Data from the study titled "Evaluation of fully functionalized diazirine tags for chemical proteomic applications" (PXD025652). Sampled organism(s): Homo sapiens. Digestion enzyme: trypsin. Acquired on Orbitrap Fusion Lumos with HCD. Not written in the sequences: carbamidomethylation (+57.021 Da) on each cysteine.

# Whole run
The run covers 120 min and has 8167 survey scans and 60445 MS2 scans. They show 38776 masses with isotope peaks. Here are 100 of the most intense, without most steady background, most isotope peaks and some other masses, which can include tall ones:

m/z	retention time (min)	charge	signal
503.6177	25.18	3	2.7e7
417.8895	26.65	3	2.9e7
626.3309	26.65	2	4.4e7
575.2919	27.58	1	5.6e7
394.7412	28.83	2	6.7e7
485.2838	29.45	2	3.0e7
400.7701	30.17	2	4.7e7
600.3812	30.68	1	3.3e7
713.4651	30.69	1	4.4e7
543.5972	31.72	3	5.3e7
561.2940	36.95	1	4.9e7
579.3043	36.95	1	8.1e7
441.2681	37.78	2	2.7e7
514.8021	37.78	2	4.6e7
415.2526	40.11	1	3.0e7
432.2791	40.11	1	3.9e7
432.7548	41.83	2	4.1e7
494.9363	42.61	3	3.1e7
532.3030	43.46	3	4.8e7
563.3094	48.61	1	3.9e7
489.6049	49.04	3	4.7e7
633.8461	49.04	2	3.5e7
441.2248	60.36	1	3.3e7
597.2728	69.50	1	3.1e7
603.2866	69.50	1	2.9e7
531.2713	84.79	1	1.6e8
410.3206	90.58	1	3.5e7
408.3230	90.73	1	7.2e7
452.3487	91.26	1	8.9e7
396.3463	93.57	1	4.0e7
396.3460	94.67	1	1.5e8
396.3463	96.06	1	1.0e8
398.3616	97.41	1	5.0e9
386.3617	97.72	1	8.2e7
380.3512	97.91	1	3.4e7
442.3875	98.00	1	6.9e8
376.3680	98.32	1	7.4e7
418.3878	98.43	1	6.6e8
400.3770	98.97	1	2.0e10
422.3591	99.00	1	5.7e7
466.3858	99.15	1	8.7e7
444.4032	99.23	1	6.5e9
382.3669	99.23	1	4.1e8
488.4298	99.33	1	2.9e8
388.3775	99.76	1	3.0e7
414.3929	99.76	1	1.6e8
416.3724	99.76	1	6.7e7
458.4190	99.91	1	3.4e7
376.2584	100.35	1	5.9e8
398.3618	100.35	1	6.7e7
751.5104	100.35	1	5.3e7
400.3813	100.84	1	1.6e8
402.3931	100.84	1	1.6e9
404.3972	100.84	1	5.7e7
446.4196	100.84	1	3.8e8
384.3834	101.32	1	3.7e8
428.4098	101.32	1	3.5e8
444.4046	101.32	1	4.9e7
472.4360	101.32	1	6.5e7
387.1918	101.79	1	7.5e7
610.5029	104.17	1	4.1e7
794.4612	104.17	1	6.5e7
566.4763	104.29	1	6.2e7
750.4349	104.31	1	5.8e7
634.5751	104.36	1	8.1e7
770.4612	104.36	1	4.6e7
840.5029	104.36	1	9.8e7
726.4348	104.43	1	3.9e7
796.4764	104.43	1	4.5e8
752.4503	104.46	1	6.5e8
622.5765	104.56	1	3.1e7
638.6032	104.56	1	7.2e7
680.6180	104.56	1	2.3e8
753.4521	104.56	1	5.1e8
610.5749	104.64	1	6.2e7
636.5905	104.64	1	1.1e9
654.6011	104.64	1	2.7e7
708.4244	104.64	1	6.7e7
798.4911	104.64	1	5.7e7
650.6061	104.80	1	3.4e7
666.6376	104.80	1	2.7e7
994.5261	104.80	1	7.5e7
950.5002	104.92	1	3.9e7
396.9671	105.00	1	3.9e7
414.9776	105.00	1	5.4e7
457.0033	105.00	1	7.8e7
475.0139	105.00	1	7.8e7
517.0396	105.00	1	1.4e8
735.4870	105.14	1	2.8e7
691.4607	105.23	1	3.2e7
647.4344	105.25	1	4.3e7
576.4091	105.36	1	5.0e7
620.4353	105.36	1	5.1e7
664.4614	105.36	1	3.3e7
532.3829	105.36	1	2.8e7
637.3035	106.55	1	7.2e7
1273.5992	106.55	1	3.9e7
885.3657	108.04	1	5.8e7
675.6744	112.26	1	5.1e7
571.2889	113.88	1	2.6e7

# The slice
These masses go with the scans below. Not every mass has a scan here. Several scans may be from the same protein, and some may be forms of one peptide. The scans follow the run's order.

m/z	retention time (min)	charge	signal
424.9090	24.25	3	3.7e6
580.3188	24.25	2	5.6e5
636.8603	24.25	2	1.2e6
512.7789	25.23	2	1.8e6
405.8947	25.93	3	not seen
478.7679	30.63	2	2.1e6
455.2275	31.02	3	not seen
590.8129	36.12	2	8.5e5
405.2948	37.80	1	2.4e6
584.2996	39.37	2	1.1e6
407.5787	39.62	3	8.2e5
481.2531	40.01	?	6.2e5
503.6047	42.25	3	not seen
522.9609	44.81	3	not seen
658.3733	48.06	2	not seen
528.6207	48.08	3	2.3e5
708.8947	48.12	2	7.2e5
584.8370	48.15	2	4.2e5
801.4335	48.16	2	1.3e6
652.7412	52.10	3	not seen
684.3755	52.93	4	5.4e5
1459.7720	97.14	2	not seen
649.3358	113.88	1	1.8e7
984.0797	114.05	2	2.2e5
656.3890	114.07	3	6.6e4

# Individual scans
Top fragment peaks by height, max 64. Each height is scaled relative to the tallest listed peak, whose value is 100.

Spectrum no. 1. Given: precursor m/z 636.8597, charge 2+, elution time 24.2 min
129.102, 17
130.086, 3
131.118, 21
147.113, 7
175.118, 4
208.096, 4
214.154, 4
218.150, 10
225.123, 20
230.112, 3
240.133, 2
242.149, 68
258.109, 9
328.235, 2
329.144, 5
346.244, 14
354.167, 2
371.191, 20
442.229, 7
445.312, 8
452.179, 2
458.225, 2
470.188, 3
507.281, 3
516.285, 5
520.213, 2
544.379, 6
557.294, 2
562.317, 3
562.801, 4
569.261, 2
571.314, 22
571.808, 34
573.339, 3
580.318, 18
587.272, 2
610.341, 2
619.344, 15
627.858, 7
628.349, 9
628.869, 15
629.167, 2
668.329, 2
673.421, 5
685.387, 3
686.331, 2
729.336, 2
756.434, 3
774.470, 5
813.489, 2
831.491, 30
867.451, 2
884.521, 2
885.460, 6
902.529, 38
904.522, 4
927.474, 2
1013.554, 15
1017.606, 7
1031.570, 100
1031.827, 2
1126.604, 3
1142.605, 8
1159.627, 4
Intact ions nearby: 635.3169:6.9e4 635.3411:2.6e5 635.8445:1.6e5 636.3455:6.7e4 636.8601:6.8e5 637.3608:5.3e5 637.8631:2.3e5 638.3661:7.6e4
Best hit: IQEAGTEVVKAK (confidence 0.99)
From: Malate dehydrogenase, mitochondrial (MDH2, P40926)
Fragment matches:
129.102,y1-H2O
130.086,y1-NH3
147.113,y1
214.154,a2
218.150,y2
225.123,b2-NH3
230.112,int AGT
242.149,b2
258.109,int QE
328.235,y3-H2O
329.144,int QEA
346.244,y3
354.167,b3-NH3
371.191,b3
442.229,b4
445.312,y4
507.281,y10-H2O++
516.285,y10++
544.379,y5
571.314,y11-H2O++
571.808,y11-NH3++
580.318,y11++
627.858,parent-H2O++
628.349,parent-NH3++
673.421,y6
729.336,b7
774.470,y7
831.491,y8
884.521,y9-H2O
902.529,y9
927.474,b9
1013.554,y10-H2O
1031.570,y10
1126.604,b11
1142.605,y11-NH3
1159.627,y11

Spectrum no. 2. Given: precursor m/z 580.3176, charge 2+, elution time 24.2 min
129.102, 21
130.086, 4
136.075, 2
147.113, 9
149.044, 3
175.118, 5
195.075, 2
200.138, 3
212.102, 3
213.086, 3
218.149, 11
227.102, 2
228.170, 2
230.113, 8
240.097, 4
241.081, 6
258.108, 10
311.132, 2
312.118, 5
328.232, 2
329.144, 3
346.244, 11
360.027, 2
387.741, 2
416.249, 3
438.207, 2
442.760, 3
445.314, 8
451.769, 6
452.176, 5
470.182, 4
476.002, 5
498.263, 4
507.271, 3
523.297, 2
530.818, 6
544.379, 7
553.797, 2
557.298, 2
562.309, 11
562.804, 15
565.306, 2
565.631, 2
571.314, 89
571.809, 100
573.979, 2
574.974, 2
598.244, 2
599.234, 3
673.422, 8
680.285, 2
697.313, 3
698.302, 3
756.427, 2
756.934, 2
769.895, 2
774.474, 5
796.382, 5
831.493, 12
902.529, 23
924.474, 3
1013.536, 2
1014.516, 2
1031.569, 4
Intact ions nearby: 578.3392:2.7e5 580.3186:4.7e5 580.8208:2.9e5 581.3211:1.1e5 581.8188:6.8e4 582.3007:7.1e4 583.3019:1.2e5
Relative to scan 1, the neutral mass is about 113.08 Da lighter. The two peak together, so the shorter may have broken off the longer in the ion source. Recurring here: scan 1's y3, y4, y5, y6, y7, y8, y9 and y10. Moved by the same mass: that scan's b3 to 258.108 (b2 here), b4 to 329.144 (b3 here), b11 to 1013.536 (b10 here).
Best hit: QEAGTEVVKAK (confidence 0.99)
From: Malate dehydrogenase, mitochondrial (MDH2, P40926)
Fragment matches:
129.102,y1-H2O
130.086,y1-NH3
147.113,y1
200.138,y2-H2O
218.149,y2
228.170,int VK
230.113,a2
240.097,b2-H2O
241.081,b2-NH3
258.108,b2
311.132,b3-H2O
312.118,b3-NH3
328.232,y3-H2O
329.144,b3
346.244,y3
387.741,y7++
416.249,y8++
442.760,y9-H2O++
445.314,y4
451.769,y9++
470.182,b5-NH3
498.263,b10-H2O++
507.271,b10++
544.379,y5
571.314,parent-H2O++
571.809,parent-NH3++
598.244,b6-H2O
599.234,b6-NH3
673.422,y6
697.313,b7-H2O
698.302,b7-NH3
774.474,y7
796.382,b8-H2O
831.493,y8
902.529,y9
924.474,b9-H2O
1013.536,b10
1031.569,y10

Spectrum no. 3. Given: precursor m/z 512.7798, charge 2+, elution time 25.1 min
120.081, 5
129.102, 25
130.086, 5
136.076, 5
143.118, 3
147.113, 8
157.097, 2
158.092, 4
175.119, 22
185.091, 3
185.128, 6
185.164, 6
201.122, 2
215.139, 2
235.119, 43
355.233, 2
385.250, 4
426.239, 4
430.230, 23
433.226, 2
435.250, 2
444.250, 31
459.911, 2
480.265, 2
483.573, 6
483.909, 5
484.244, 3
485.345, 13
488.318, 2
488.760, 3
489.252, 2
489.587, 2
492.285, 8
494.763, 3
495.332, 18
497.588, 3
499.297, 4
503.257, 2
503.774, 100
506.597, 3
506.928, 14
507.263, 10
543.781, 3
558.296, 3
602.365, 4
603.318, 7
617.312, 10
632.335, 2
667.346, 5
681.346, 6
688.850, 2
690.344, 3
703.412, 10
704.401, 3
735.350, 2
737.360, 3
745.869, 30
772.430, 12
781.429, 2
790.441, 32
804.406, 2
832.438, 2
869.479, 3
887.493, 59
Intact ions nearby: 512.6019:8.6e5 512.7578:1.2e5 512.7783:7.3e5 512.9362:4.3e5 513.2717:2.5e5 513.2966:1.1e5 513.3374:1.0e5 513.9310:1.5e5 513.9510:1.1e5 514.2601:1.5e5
Best hit: HPSTNSLLR (confidence 0.99)
From: NADH dehydrogenase [ubiquinone] 1 alpha subcomplex assembly factor 4 (NDUFAF4, Q9P032)
Fragment matches:
157.097,int PS-CO
158.092,y1-NH3
175.119,y1
185.091,int PS
201.122,int SL
235.119,b2
435.250,y8-H2O++
444.250,y8++
488.318,y4
503.774,parent-H2O++
602.365,y5
703.412,y6
737.360,b7
772.430,y7-H2O
790.441,y7
832.438,b8-H2O
869.479,y8-H2O
887.493,y8

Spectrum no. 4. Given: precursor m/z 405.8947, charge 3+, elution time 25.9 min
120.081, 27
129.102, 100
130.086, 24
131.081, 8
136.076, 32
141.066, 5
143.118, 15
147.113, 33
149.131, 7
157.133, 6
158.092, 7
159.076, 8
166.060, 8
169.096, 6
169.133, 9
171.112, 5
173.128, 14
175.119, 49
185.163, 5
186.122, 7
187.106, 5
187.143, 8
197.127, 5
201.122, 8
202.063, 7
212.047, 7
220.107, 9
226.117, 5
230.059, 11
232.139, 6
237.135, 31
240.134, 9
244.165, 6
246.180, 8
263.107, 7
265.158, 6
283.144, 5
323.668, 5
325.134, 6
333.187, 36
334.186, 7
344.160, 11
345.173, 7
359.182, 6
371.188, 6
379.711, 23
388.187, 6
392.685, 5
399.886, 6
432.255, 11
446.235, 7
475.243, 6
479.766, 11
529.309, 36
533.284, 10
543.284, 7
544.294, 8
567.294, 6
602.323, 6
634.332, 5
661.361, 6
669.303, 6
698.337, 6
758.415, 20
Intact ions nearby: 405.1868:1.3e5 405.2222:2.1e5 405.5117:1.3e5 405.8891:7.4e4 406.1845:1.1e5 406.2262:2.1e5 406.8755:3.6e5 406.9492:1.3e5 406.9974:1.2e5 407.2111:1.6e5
Best hit: GTVSLPSKAAER (confidence 0.99)
From: Heme A synthase COX15 (COX15, Q7KZN9)
Fragment matches:
131.081,a2
141.066,b2-H2O
158.092,y1-NH3
159.076,b2
175.119,y1
240.134,b3-H2O
345.173,b4
379.711,y7++
399.886,parent-H2O+++
446.235,y4
479.766,y9++
661.361,y6
758.415,y7

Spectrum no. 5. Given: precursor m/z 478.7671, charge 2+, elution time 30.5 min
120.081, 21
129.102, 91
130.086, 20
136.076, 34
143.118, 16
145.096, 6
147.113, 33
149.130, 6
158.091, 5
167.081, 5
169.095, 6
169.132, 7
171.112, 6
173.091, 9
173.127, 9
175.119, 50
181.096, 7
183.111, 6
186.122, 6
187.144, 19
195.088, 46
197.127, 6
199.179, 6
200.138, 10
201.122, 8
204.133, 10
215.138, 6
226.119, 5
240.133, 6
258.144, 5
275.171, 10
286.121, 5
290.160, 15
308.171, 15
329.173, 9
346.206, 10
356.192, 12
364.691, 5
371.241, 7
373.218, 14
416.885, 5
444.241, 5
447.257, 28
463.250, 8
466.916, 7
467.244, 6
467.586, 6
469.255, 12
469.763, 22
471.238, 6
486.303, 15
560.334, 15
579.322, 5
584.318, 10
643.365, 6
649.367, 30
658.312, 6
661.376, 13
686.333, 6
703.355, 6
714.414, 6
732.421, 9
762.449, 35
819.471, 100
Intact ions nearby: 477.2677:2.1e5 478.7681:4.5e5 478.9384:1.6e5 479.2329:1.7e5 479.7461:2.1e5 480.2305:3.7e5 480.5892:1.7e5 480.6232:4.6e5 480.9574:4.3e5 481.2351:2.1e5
Best hit: HGLYLPTR (confidence 0.99)
From: Fatty acid synthase (FASN, P49327)
Fragment matches:
136.076,imm. Y
143.118,int GL-CO
158.091,y1-NH3
171.112,int GL
175.119,y1
195.088,b2
290.160,b3-H2O
308.171,b3
356.192,y3-NH3
373.218,y3
469.763,parent-H2O++
471.238,b4
486.303,y4
584.318,b5
649.367,y5
762.449,y6
819.471,y7
Probably co-isolated: QMKSEVATLTAAGK [z=3] - y1 147.113, y2 204.133, y3 275.171, y4 346.206, y5 447.257, y8 732.421

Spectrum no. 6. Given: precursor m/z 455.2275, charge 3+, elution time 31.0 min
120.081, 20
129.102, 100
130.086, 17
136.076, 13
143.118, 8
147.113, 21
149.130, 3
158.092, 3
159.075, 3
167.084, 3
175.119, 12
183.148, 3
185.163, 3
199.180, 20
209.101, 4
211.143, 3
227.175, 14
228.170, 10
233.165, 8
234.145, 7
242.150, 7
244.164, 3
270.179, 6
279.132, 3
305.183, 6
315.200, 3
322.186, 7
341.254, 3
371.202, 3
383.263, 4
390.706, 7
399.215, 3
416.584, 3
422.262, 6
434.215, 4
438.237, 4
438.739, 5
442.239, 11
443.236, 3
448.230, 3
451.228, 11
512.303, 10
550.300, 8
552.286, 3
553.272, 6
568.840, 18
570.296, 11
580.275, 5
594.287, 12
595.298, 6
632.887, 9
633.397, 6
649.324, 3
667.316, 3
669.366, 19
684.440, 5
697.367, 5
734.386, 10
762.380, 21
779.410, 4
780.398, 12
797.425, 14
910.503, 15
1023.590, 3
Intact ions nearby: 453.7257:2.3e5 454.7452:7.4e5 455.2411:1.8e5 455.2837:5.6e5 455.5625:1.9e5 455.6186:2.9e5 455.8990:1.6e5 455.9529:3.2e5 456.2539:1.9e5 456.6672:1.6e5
Best hit: DAKHTNFVEFR (confidence 0.90)
From: AP-2 complex subunit sigma (AP2S1, P53680)
Fragment matches:
120.081,imm. F
158.092,y1-NH3
159.075,a2
175.119,y1
322.186,y2
434.215,b4-H2O
448.230,b8-H2O++
451.228,y3
550.300,y4
553.272,b5
667.316,b6
697.367,y5

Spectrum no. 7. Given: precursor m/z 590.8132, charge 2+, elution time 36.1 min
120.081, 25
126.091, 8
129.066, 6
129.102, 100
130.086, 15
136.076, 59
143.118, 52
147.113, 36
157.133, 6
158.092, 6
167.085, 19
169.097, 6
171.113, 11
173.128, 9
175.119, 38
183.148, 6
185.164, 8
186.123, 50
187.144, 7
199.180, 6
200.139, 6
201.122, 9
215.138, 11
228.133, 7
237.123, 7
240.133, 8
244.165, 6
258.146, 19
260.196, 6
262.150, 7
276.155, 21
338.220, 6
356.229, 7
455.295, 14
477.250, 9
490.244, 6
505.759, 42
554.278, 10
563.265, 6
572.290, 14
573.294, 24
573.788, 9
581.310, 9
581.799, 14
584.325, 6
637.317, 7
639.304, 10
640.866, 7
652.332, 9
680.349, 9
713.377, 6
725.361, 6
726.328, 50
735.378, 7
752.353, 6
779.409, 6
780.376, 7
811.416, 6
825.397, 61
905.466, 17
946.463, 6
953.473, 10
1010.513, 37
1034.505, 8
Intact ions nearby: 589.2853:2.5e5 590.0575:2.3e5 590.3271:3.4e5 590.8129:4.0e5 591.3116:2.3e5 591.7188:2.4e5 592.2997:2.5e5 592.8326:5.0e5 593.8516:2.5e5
Best hit: GIGKVSSFEEK (confidence 0.99)
From: Malate dehydrogenase, mitochondrial (MDH2, P40926)
Fragment matches:
120.081,imm. F
129.102,y1-H2O
130.086,y1-NH3
143.118,a2
147.113,y1
171.113,b2
186.123,int GK
200.139,a3
228.133,b3
258.146,y2-H2O
276.155,y2
338.220,b4-H2O
356.229,b4
455.295,b5
477.250,y8++
505.759,y9++
581.799,parent-H2O++
639.304,y5
726.328,y6
825.397,y7
905.466,b9
1010.513,y9
1034.505,b10

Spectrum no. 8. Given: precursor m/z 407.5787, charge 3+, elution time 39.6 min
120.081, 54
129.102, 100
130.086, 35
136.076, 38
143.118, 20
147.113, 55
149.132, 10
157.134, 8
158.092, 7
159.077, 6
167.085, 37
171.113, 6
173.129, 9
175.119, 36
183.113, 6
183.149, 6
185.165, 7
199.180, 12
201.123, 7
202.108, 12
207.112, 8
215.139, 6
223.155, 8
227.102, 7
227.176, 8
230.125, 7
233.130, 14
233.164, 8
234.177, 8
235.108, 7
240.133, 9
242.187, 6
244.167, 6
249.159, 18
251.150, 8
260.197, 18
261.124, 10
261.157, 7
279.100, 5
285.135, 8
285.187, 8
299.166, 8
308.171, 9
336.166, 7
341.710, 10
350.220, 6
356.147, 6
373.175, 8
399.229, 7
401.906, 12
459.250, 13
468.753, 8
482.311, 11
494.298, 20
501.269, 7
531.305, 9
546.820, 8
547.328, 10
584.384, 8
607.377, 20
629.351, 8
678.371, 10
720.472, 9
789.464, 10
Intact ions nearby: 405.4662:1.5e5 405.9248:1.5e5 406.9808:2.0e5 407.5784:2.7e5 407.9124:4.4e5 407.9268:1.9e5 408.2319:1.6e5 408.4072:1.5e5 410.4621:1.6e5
Best hit: KDEKLLSFLK (confidence 0.99)
From: NADH dehydrogenase [ubiquinone] 1 alpha subcomplex assembly factor 4 (NDUFAF4, Q9P032)
Fragment matches:
120.081,imm. F
129.102,y1-H2O
130.086,y1-NH3
147.113,y1
227.102,b2-NH3
242.187,y2-H2O
260.197,y2
299.166,b5-NH3++
356.147,b3-NH3
373.175,b3
399.229,b7-NH3++
401.906,parent-NH3+++
494.298,y4
501.269,b4
546.820,y9++
607.377,y5
720.472,y6

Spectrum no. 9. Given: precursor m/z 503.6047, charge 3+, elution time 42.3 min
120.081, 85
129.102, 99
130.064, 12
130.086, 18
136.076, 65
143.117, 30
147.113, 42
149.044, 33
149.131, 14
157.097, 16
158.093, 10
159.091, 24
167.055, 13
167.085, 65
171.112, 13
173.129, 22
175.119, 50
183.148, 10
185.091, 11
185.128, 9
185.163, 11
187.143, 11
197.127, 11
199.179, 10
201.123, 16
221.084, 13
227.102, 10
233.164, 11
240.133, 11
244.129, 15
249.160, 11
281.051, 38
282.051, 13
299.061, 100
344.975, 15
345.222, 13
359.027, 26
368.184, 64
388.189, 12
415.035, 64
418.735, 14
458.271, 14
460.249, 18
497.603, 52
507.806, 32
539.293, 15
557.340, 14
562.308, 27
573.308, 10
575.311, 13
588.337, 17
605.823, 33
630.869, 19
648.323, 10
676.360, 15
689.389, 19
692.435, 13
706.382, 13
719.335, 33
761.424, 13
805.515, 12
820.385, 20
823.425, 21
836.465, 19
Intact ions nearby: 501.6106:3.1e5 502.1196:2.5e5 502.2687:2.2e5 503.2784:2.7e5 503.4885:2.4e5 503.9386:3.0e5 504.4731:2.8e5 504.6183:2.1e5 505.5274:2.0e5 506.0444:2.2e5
Best hit: QGLSSSIFTKDLGR (confidence 0.99)
From: Alpha-aminoadipic semialdehyde dehydrogenase (ALDH7A1, P49419)
Fragment matches:
120.081,imm. F
158.093,a2
175.119,y1
345.222,y3
418.735,y7++
460.249,y4
497.603,parent-H2O+++
562.308,y10++
588.337,y5
605.823,y11++
689.389,y6
836.465,y7

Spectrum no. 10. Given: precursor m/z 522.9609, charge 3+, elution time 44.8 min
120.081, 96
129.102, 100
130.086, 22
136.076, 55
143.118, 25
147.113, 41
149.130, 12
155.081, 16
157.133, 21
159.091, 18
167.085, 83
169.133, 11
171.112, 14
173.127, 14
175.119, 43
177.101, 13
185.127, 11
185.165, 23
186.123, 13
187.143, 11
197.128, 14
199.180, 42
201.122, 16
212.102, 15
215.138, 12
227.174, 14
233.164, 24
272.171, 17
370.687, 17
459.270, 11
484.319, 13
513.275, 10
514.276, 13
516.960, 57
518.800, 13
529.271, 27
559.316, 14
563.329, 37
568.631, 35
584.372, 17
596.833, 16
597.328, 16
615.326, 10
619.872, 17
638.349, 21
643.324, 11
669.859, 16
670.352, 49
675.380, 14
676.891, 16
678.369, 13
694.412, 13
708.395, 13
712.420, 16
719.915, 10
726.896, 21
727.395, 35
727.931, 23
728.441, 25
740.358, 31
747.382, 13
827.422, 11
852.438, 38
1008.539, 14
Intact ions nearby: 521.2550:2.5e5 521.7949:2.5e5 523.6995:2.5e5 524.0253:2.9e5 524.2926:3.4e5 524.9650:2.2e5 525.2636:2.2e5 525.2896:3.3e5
Best hit: QAELAQWQKVLPR (confidence 0.99)
From: Cytochrome c oxidase assembly factor 3 homolog, mitochondrial (COA3, Q9Y2R0)
Fragment matches:
159.091,imm. W
175.119,y1
272.171,y2
484.319,y4
513.275,b5
516.960,parent-H2O+++
563.329,y9++
619.872,y10++
675.380,y11-H2O++
719.915,y12++

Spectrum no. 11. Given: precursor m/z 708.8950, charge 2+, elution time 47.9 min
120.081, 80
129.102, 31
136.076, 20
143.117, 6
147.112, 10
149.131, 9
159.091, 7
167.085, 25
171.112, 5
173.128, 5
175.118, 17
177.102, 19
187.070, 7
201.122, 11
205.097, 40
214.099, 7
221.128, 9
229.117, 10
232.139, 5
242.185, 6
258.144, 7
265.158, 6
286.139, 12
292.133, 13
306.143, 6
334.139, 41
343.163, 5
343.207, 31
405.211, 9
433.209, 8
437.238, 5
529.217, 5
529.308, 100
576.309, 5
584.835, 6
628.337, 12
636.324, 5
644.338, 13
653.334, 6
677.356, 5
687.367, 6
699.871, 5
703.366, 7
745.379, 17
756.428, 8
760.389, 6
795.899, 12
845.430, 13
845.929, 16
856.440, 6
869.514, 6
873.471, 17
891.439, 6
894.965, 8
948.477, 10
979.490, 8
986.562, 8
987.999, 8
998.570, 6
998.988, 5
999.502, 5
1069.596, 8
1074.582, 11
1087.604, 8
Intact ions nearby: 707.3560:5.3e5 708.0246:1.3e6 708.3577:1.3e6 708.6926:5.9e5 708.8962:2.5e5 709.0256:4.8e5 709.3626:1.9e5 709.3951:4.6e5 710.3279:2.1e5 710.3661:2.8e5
Best hit: TFVAELKGLDPAR (confidence 0.99)
From: Malate dehydrogenase, mitochondrial (MDH2, P40926)
Fragment matches:
120.081,imm. F
175.118,y1
221.128,a2
286.139,int GLD
343.207,y3
584.835,y11++
628.337,y6
756.428,y7
869.514,y8
998.570,y9
1069.596,y10
1074.582,b10

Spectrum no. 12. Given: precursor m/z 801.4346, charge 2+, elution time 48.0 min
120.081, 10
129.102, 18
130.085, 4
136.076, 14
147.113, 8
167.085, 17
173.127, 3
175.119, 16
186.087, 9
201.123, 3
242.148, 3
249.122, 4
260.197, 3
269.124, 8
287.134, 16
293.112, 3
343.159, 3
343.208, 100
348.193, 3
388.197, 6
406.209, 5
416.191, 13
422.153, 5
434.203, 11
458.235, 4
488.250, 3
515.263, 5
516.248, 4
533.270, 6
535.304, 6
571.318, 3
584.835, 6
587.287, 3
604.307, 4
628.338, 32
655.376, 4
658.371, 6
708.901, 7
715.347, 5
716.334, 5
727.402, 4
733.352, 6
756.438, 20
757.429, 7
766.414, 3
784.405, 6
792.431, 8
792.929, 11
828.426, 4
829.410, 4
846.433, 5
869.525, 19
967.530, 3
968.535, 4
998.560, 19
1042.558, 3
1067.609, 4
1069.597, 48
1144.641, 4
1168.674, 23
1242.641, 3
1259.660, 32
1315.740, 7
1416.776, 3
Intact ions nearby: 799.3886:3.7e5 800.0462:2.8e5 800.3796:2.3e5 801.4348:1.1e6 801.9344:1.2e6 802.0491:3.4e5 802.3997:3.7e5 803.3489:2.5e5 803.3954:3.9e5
Relative to scan 11, the neutral mass is about 185.08 Da heavier. Recurring here: that scan's y1, y3, y6, y7, y8, y9, y10 and y11++. Moved by the same mass: scan 11's b10 to 1259.660 (b12 here).
Best hit: ANTFVAELKGLDPAR (confidence 0.99)
From: Malate dehydrogenase, mitochondrial (MDH2, P40926)
Fragment matches:
120.081,imm. F
175.119,y1
186.087,b2
249.122,int TF
269.124,b3-H2O
287.134,b3
343.208,y3
348.193,int TFV
406.209,a4
416.191,b4-H2O
434.203,b4
458.235,y4
515.263,b5-H2O
516.248,b5-NH3
533.270,b5
535.304,y10++
571.318,y5
584.835,y11++
587.287,b6-NH3
604.307,b6
628.338,y6
658.371,y12++
708.901,y13++
715.347,b7-H2O
733.352,b7
756.438,y7
792.431,parent-H2O++
792.929,parent-NH3++
828.426,b8-H2O
829.410,b8-NH3
846.433,b8
869.525,y8
998.560,y9
1069.597,y10
1144.641,b11
1168.674,y11
1242.641,b12-NH3
1259.660,b12
1315.740,y12
1416.776,y13

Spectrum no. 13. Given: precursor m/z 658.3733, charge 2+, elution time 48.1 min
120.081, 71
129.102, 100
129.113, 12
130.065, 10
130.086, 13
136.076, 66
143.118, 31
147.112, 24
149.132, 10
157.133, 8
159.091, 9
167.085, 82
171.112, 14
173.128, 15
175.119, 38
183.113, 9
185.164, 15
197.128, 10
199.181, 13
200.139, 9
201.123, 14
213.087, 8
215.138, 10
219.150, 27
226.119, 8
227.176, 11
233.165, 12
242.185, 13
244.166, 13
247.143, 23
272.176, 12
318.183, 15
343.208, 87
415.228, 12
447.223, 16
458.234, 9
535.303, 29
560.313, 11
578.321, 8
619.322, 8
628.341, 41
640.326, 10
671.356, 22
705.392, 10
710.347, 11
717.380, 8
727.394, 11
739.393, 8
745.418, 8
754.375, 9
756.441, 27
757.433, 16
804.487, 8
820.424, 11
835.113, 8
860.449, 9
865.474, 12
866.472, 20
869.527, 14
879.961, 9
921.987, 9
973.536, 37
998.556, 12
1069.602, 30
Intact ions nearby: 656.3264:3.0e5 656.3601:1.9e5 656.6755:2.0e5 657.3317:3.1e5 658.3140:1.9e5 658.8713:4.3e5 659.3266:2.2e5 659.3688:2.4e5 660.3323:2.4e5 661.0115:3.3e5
Relative to scan 11, the neutral mass is about 101.04 Da lighter. The peaks in common include that scan's y1, y3, y6, y7, y8, y9 and y10. Shifted by that mass: scan 11's b10 to 973.536 (b9 here).
Best hit: FVAELKGLDPAR (confidence 0.99)
From: Malate dehydrogenase, mitochondrial (MDH2, P40926)
Fragment matches:
120.081,imm. F
129.113,imm. R
175.119,y1
219.150,a2
247.143,b2
318.183,b3
343.208,y3
447.223,b4
458.234,y4
535.303,y10++
560.313,b5
628.341,y6
745.418,b7
756.441,y7
869.527,y8
973.536,b9
998.556,y9
1069.602,y10

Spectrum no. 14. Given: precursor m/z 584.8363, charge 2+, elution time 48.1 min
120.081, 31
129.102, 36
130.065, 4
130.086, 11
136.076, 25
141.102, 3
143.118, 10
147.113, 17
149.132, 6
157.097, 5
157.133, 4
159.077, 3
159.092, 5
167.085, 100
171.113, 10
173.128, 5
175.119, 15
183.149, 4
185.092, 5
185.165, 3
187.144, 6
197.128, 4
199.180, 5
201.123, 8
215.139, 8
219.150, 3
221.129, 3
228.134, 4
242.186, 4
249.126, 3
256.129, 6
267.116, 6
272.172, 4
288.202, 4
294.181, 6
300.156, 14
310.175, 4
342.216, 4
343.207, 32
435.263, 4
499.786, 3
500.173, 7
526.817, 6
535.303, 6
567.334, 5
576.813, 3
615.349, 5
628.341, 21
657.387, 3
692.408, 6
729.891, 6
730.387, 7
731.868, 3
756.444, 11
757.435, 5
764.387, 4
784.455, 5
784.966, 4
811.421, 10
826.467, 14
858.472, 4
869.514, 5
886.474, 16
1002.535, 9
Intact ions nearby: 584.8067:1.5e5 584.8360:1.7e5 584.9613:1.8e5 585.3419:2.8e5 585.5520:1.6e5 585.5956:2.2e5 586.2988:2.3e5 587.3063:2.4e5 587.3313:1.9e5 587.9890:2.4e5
Compared with scan 13, the neutral mass is about 147.07 Da lighter. The peaks in common include scan 13's y1, y3, y6, y8 and y10++. Moved by the same mass: that scan's b3 to 171.113 (b2 here), b4 to 300.156 (b3 here), b9 to 826.467 (b8 here).
Best hit: VAELKGLDPAR (confidence 0.99)
From: Malate dehydrogenase, mitochondrial (MDH2, P40926)
Fragment matches:
143.118,a2
171.113,b2
175.119,y1
300.156,b3
343.207,y3
435.263,y8++
499.786,y9++
535.303,y10++
628.341,y6
826.467,b8
869.514,y8

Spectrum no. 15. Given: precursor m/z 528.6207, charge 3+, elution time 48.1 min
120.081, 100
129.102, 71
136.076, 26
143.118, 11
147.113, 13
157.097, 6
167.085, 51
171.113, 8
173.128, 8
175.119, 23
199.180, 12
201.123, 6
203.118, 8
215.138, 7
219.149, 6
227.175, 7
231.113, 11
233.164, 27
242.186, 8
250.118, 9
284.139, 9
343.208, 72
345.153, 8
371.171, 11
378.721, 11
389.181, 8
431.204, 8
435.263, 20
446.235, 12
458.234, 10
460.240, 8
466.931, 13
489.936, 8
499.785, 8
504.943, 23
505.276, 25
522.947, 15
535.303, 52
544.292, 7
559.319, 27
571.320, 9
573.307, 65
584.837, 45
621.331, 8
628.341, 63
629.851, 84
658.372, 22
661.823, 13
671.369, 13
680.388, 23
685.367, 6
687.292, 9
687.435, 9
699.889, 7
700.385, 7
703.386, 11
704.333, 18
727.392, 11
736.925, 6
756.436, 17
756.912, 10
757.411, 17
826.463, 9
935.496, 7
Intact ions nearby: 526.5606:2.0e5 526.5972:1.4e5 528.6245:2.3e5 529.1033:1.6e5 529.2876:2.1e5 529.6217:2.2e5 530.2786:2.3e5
Against scan 12, the neutral mass is about 18.01 Da lighter. Shared peaks include that scan's y3, y4, y5, y6, y7, y10++, y11++ and y12++. Moved by the same mass, divided by the ion's charge: scan 12's y13++ to 699.889.
Best hit: ANT[-18.0106]FVAELKGLDPAR (confidence 0.90)
From: Malate dehydrogenase, mitochondrial (MDH2, P40926)
Fragment matches:
120.081,imm. F
175.119,y1
343.208,y3
345.153,int NT[-18.0106]F
378.721,y7++
435.263,y8++
458.234,y4
466.931,y13+++
499.785,y9++
504.943,y14+++
505.276,y14+++ 13C
522.947,parent-NH3+++
535.303,y10++
571.320,y5
584.837,y11++
621.331,b12++
628.341,y6
658.372,y12++
699.889,y13++
700.385,y13++ 13C
756.436,y7
756.912,y14++
757.411,y14++ 13C

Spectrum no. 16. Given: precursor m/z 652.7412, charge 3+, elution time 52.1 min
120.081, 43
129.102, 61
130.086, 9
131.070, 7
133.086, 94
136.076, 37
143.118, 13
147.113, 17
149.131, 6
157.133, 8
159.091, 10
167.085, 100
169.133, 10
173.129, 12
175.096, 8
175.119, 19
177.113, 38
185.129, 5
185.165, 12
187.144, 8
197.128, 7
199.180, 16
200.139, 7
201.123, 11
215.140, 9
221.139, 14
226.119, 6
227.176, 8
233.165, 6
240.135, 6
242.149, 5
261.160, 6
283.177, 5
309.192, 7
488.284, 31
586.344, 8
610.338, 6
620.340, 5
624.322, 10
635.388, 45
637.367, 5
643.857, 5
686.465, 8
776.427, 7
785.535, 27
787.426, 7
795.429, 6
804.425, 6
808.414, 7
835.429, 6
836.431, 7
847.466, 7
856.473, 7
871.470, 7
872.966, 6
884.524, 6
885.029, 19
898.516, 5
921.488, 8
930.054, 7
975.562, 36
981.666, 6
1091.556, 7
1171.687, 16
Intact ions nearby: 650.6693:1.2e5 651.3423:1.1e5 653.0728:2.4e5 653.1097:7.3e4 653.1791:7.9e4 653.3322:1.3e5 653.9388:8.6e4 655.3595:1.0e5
Best hit: KAIIIFVPVPQLKSFQK (confidence 0.90)
From: Small ribosomal subunit protein eS7 (RPS7, P62081)
Fragment matches:
120.081,imm. F
129.102,y1-H2O
130.086,y1-NH3
147.113,y1
200.139,b2
488.284,y8++
586.344,y10++
620.340,y5-NH3
637.367,y5
686.465,b6
785.535,b7
975.562,y8
1171.687,y10

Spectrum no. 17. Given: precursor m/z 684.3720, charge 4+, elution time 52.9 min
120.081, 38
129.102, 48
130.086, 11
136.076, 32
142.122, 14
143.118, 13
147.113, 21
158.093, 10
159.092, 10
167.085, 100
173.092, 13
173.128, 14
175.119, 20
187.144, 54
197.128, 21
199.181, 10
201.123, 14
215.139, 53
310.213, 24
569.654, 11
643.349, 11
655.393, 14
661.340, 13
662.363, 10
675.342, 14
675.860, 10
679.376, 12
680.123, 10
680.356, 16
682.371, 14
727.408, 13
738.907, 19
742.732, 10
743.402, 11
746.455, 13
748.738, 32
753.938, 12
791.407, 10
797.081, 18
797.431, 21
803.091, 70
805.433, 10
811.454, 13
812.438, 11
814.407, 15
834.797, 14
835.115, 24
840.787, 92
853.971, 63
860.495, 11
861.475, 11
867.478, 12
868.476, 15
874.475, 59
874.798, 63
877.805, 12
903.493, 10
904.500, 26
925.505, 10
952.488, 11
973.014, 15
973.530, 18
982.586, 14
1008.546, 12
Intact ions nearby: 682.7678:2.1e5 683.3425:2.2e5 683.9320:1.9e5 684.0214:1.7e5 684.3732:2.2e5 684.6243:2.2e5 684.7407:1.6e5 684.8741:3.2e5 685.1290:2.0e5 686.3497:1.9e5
Best hit: LTLYDIAHTPGVAADLSHIETKAAVK (confidence 0.90)
From: Malate dehydrogenase, mitochondrial (MDH2, P40926)
Fragment matches:
129.102,y1-H2O
130.086,y1-NH3
136.076,imm. Y
147.113,y1
173.128,int LS-CO
187.144,a2
197.128,b2-H2O
201.123,int LS
215.139,b2
310.213,b3-H2O
569.654,y17+++
680.123,parent-NH3++++
727.408,y14++
748.738,y22+++
803.091,y23+++
840.787,y24+++
853.971,y17++
874.475,y25+++
904.500,y18++
1008.546,y20++

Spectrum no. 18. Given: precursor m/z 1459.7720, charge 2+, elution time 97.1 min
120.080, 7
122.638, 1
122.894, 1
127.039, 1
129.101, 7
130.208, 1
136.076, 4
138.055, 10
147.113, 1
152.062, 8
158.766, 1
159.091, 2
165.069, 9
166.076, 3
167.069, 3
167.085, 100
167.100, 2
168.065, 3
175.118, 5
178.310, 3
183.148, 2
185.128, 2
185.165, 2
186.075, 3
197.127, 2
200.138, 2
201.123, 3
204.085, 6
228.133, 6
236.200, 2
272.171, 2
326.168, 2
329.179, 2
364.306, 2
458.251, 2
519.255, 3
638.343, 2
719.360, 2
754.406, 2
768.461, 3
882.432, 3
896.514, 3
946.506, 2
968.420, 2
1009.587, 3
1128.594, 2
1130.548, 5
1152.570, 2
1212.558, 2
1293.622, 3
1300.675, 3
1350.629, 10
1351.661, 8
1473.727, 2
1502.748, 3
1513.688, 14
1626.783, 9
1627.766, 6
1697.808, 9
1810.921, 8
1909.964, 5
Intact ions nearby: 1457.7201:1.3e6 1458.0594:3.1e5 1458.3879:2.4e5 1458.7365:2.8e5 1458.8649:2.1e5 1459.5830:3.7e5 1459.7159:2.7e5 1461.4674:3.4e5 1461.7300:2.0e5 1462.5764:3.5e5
Best hit: NIVTGLGIGALVLAIYGYTFYSISQER (confidence 0.90)
From: Cytochrome c oxidase assembly factor 3 homolog, mitochondrial (COA3, Q9Y2R0)
Fragment matches:
120.080,imm. F
136.076,imm. Y
175.118,y1
200.138,a2
228.133,b2
329.179,int ISQ
519.255,y4
638.343,b7-NH3
719.360,y6
768.461,b8
882.432,y7
896.514,b10
1009.587,b11
1130.548,y9
1293.622,y10
1350.629,y11
1513.688,y12
1626.783,y13
1697.808,y14
1810.921,y15
1909.964,y16

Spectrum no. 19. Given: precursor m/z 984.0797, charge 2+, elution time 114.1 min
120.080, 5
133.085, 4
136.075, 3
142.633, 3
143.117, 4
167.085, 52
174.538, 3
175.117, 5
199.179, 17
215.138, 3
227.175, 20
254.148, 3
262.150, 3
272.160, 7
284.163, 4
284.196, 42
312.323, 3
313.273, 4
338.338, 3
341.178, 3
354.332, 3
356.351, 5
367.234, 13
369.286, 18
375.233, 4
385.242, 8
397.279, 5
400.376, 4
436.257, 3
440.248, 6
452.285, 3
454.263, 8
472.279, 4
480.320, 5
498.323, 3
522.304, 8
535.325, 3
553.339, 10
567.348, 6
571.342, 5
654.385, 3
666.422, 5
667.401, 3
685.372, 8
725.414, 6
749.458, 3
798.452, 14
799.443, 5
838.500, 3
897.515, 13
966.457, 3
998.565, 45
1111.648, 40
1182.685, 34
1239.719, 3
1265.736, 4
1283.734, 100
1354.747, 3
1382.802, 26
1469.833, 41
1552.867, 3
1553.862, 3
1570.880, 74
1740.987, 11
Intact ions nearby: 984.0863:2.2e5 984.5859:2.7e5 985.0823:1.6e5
Best hit: ILGITSVTAITVLYFLSR (confidence 0.99)
From: Heme A synthase COX15 (COX15, Q7KZN9)
Fragment matches:
120.080,imm. F
136.075,imm. Y
175.117,y1
199.179,a2
215.138,int IT
227.175,b2
254.148,int GIT-H2O
262.150,y2
272.160,int GIT
284.196,b3
369.286,a4
375.233,y3
385.242,int LGIT
397.279,b4
480.320,b5-H2O
498.323,b5
522.304,y4
567.348,b6-H2O
666.422,b7-H2O
798.452,y6
838.500,b9-H2O
897.515,y7
998.565,y8
1111.648,y9
1182.685,y10
1283.734,y11
1382.802,y12
1469.833,y13
1552.867,y14-H2O
1553.862,y14-NH3
1570.880,y14
1740.987,y16

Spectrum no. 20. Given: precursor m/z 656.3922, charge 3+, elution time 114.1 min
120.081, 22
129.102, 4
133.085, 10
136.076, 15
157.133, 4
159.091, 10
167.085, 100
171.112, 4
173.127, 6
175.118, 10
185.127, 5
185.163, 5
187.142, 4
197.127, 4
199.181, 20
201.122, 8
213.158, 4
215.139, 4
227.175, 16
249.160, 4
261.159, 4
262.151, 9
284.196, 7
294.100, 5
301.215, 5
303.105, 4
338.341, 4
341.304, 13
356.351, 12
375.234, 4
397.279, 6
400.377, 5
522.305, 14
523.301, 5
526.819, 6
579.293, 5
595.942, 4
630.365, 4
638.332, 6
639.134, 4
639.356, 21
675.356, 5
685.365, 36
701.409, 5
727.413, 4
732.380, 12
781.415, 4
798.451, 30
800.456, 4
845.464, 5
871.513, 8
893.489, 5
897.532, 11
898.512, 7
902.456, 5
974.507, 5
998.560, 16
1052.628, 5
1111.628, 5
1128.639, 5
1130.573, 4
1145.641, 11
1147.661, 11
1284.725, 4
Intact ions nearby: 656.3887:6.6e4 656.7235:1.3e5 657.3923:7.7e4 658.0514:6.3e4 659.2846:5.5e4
Same neutral mass as scan 19, in a different charge state and at about the same time. The peaks in common include that scan's b4, y1, y2, y3, y4, y6, y7 and y8.
Best hit: ILGITSVTAITVLYFLSR (confidence 0.99)
From: Heme A synthase COX15 (COX15, Q7KZN9)
Fragment matches:
120.081,imm. F
136.076,imm. Y
175.118,y1
199.181,a2
227.175,b2
262.151,y2
284.196,b3
375.234,y3
397.279,b4
522.305,y4
685.365,y5
781.415,y6-NH3
798.451,y6
897.532,y7
998.560,y8
1052.628,b11-H2O

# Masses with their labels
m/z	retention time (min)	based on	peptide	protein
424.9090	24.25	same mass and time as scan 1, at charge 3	IQEAGTEVVKAK	MDH2
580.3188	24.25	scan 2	QEAGTEVVKAK	MDH2
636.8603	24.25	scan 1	IQEAGTEVVKAK	MDH2
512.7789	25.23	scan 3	HPSTNSLLR	NDUFAF4
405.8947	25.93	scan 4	GTVSLPSKAAER	COX15
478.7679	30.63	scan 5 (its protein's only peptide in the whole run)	HGLYLPTR	FASN (rests on one peptide)
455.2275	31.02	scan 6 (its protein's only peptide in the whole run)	DAKHTNFVEFR	AP2S1 (rests on one peptide)
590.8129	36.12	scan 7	GIGKVSSFEEK	MDH2
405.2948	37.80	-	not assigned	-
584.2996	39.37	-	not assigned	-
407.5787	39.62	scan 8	KDEKLLSFLK	NDUFAF4
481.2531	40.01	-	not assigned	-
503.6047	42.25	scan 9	QGLSSSIFTKDLGR	ALDH7A1
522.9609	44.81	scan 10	QAELAQWQKVLPR	COA3
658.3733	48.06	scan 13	FVAELKGLDPAR	MDH2
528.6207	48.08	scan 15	ANT[-18.0106]FVAELKGLDPAR	MDH2
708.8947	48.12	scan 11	TFVAELKGLDPAR	MDH2
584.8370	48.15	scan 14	VAELKGLDPAR	MDH2
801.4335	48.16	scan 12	ANTFVAELKGLDPAR	MDH2
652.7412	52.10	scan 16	KAIIIFVPVPQLKSFQK	RPS7
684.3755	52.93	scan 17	LTLYDIAHTPGVAADLSHIETKAAVK	MDH2
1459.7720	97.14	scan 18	NIVTGLGIGALVLAIYGYTFYSISQER	COA3
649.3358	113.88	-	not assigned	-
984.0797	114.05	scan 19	ILGITSVTAITVLYFLSR	COX15
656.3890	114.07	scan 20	ILGITSVTAITVLYFLSR	COX15

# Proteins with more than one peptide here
- Scans 1, 2, 7, 11, 12, 13, 14, 15 and 17: 8 peptides of Malate dehydrogenase, mitochondrial (MDH2, P40926). These scans cover residues 53-78, 177-191, 230-241 and 304-314 of its 338 residues.
- Scans 3 and 8: 2 peptides of NADH dehydrogenase [ubiquinone] 1 alpha subcomplex assembly factor 4 (NDUFAF4, Q9P032). These scans cover residues 33-41 and 57-66 of its 175 residues.
- Scans 4, 19 and 20: 2 peptides of Heme A synthase COX15 (COX15, Q7KZN9). These scans cover residues 56-67 and 328-345 of its 410 residues.
- Scans 10 and 18: 2 peptides of Cytochrome c oxidase assembly factor 3 homolog, mitochondrial (COA3, Q9Y2R0). These scans cover residues 40-52 and 57-83 of its 106 residues.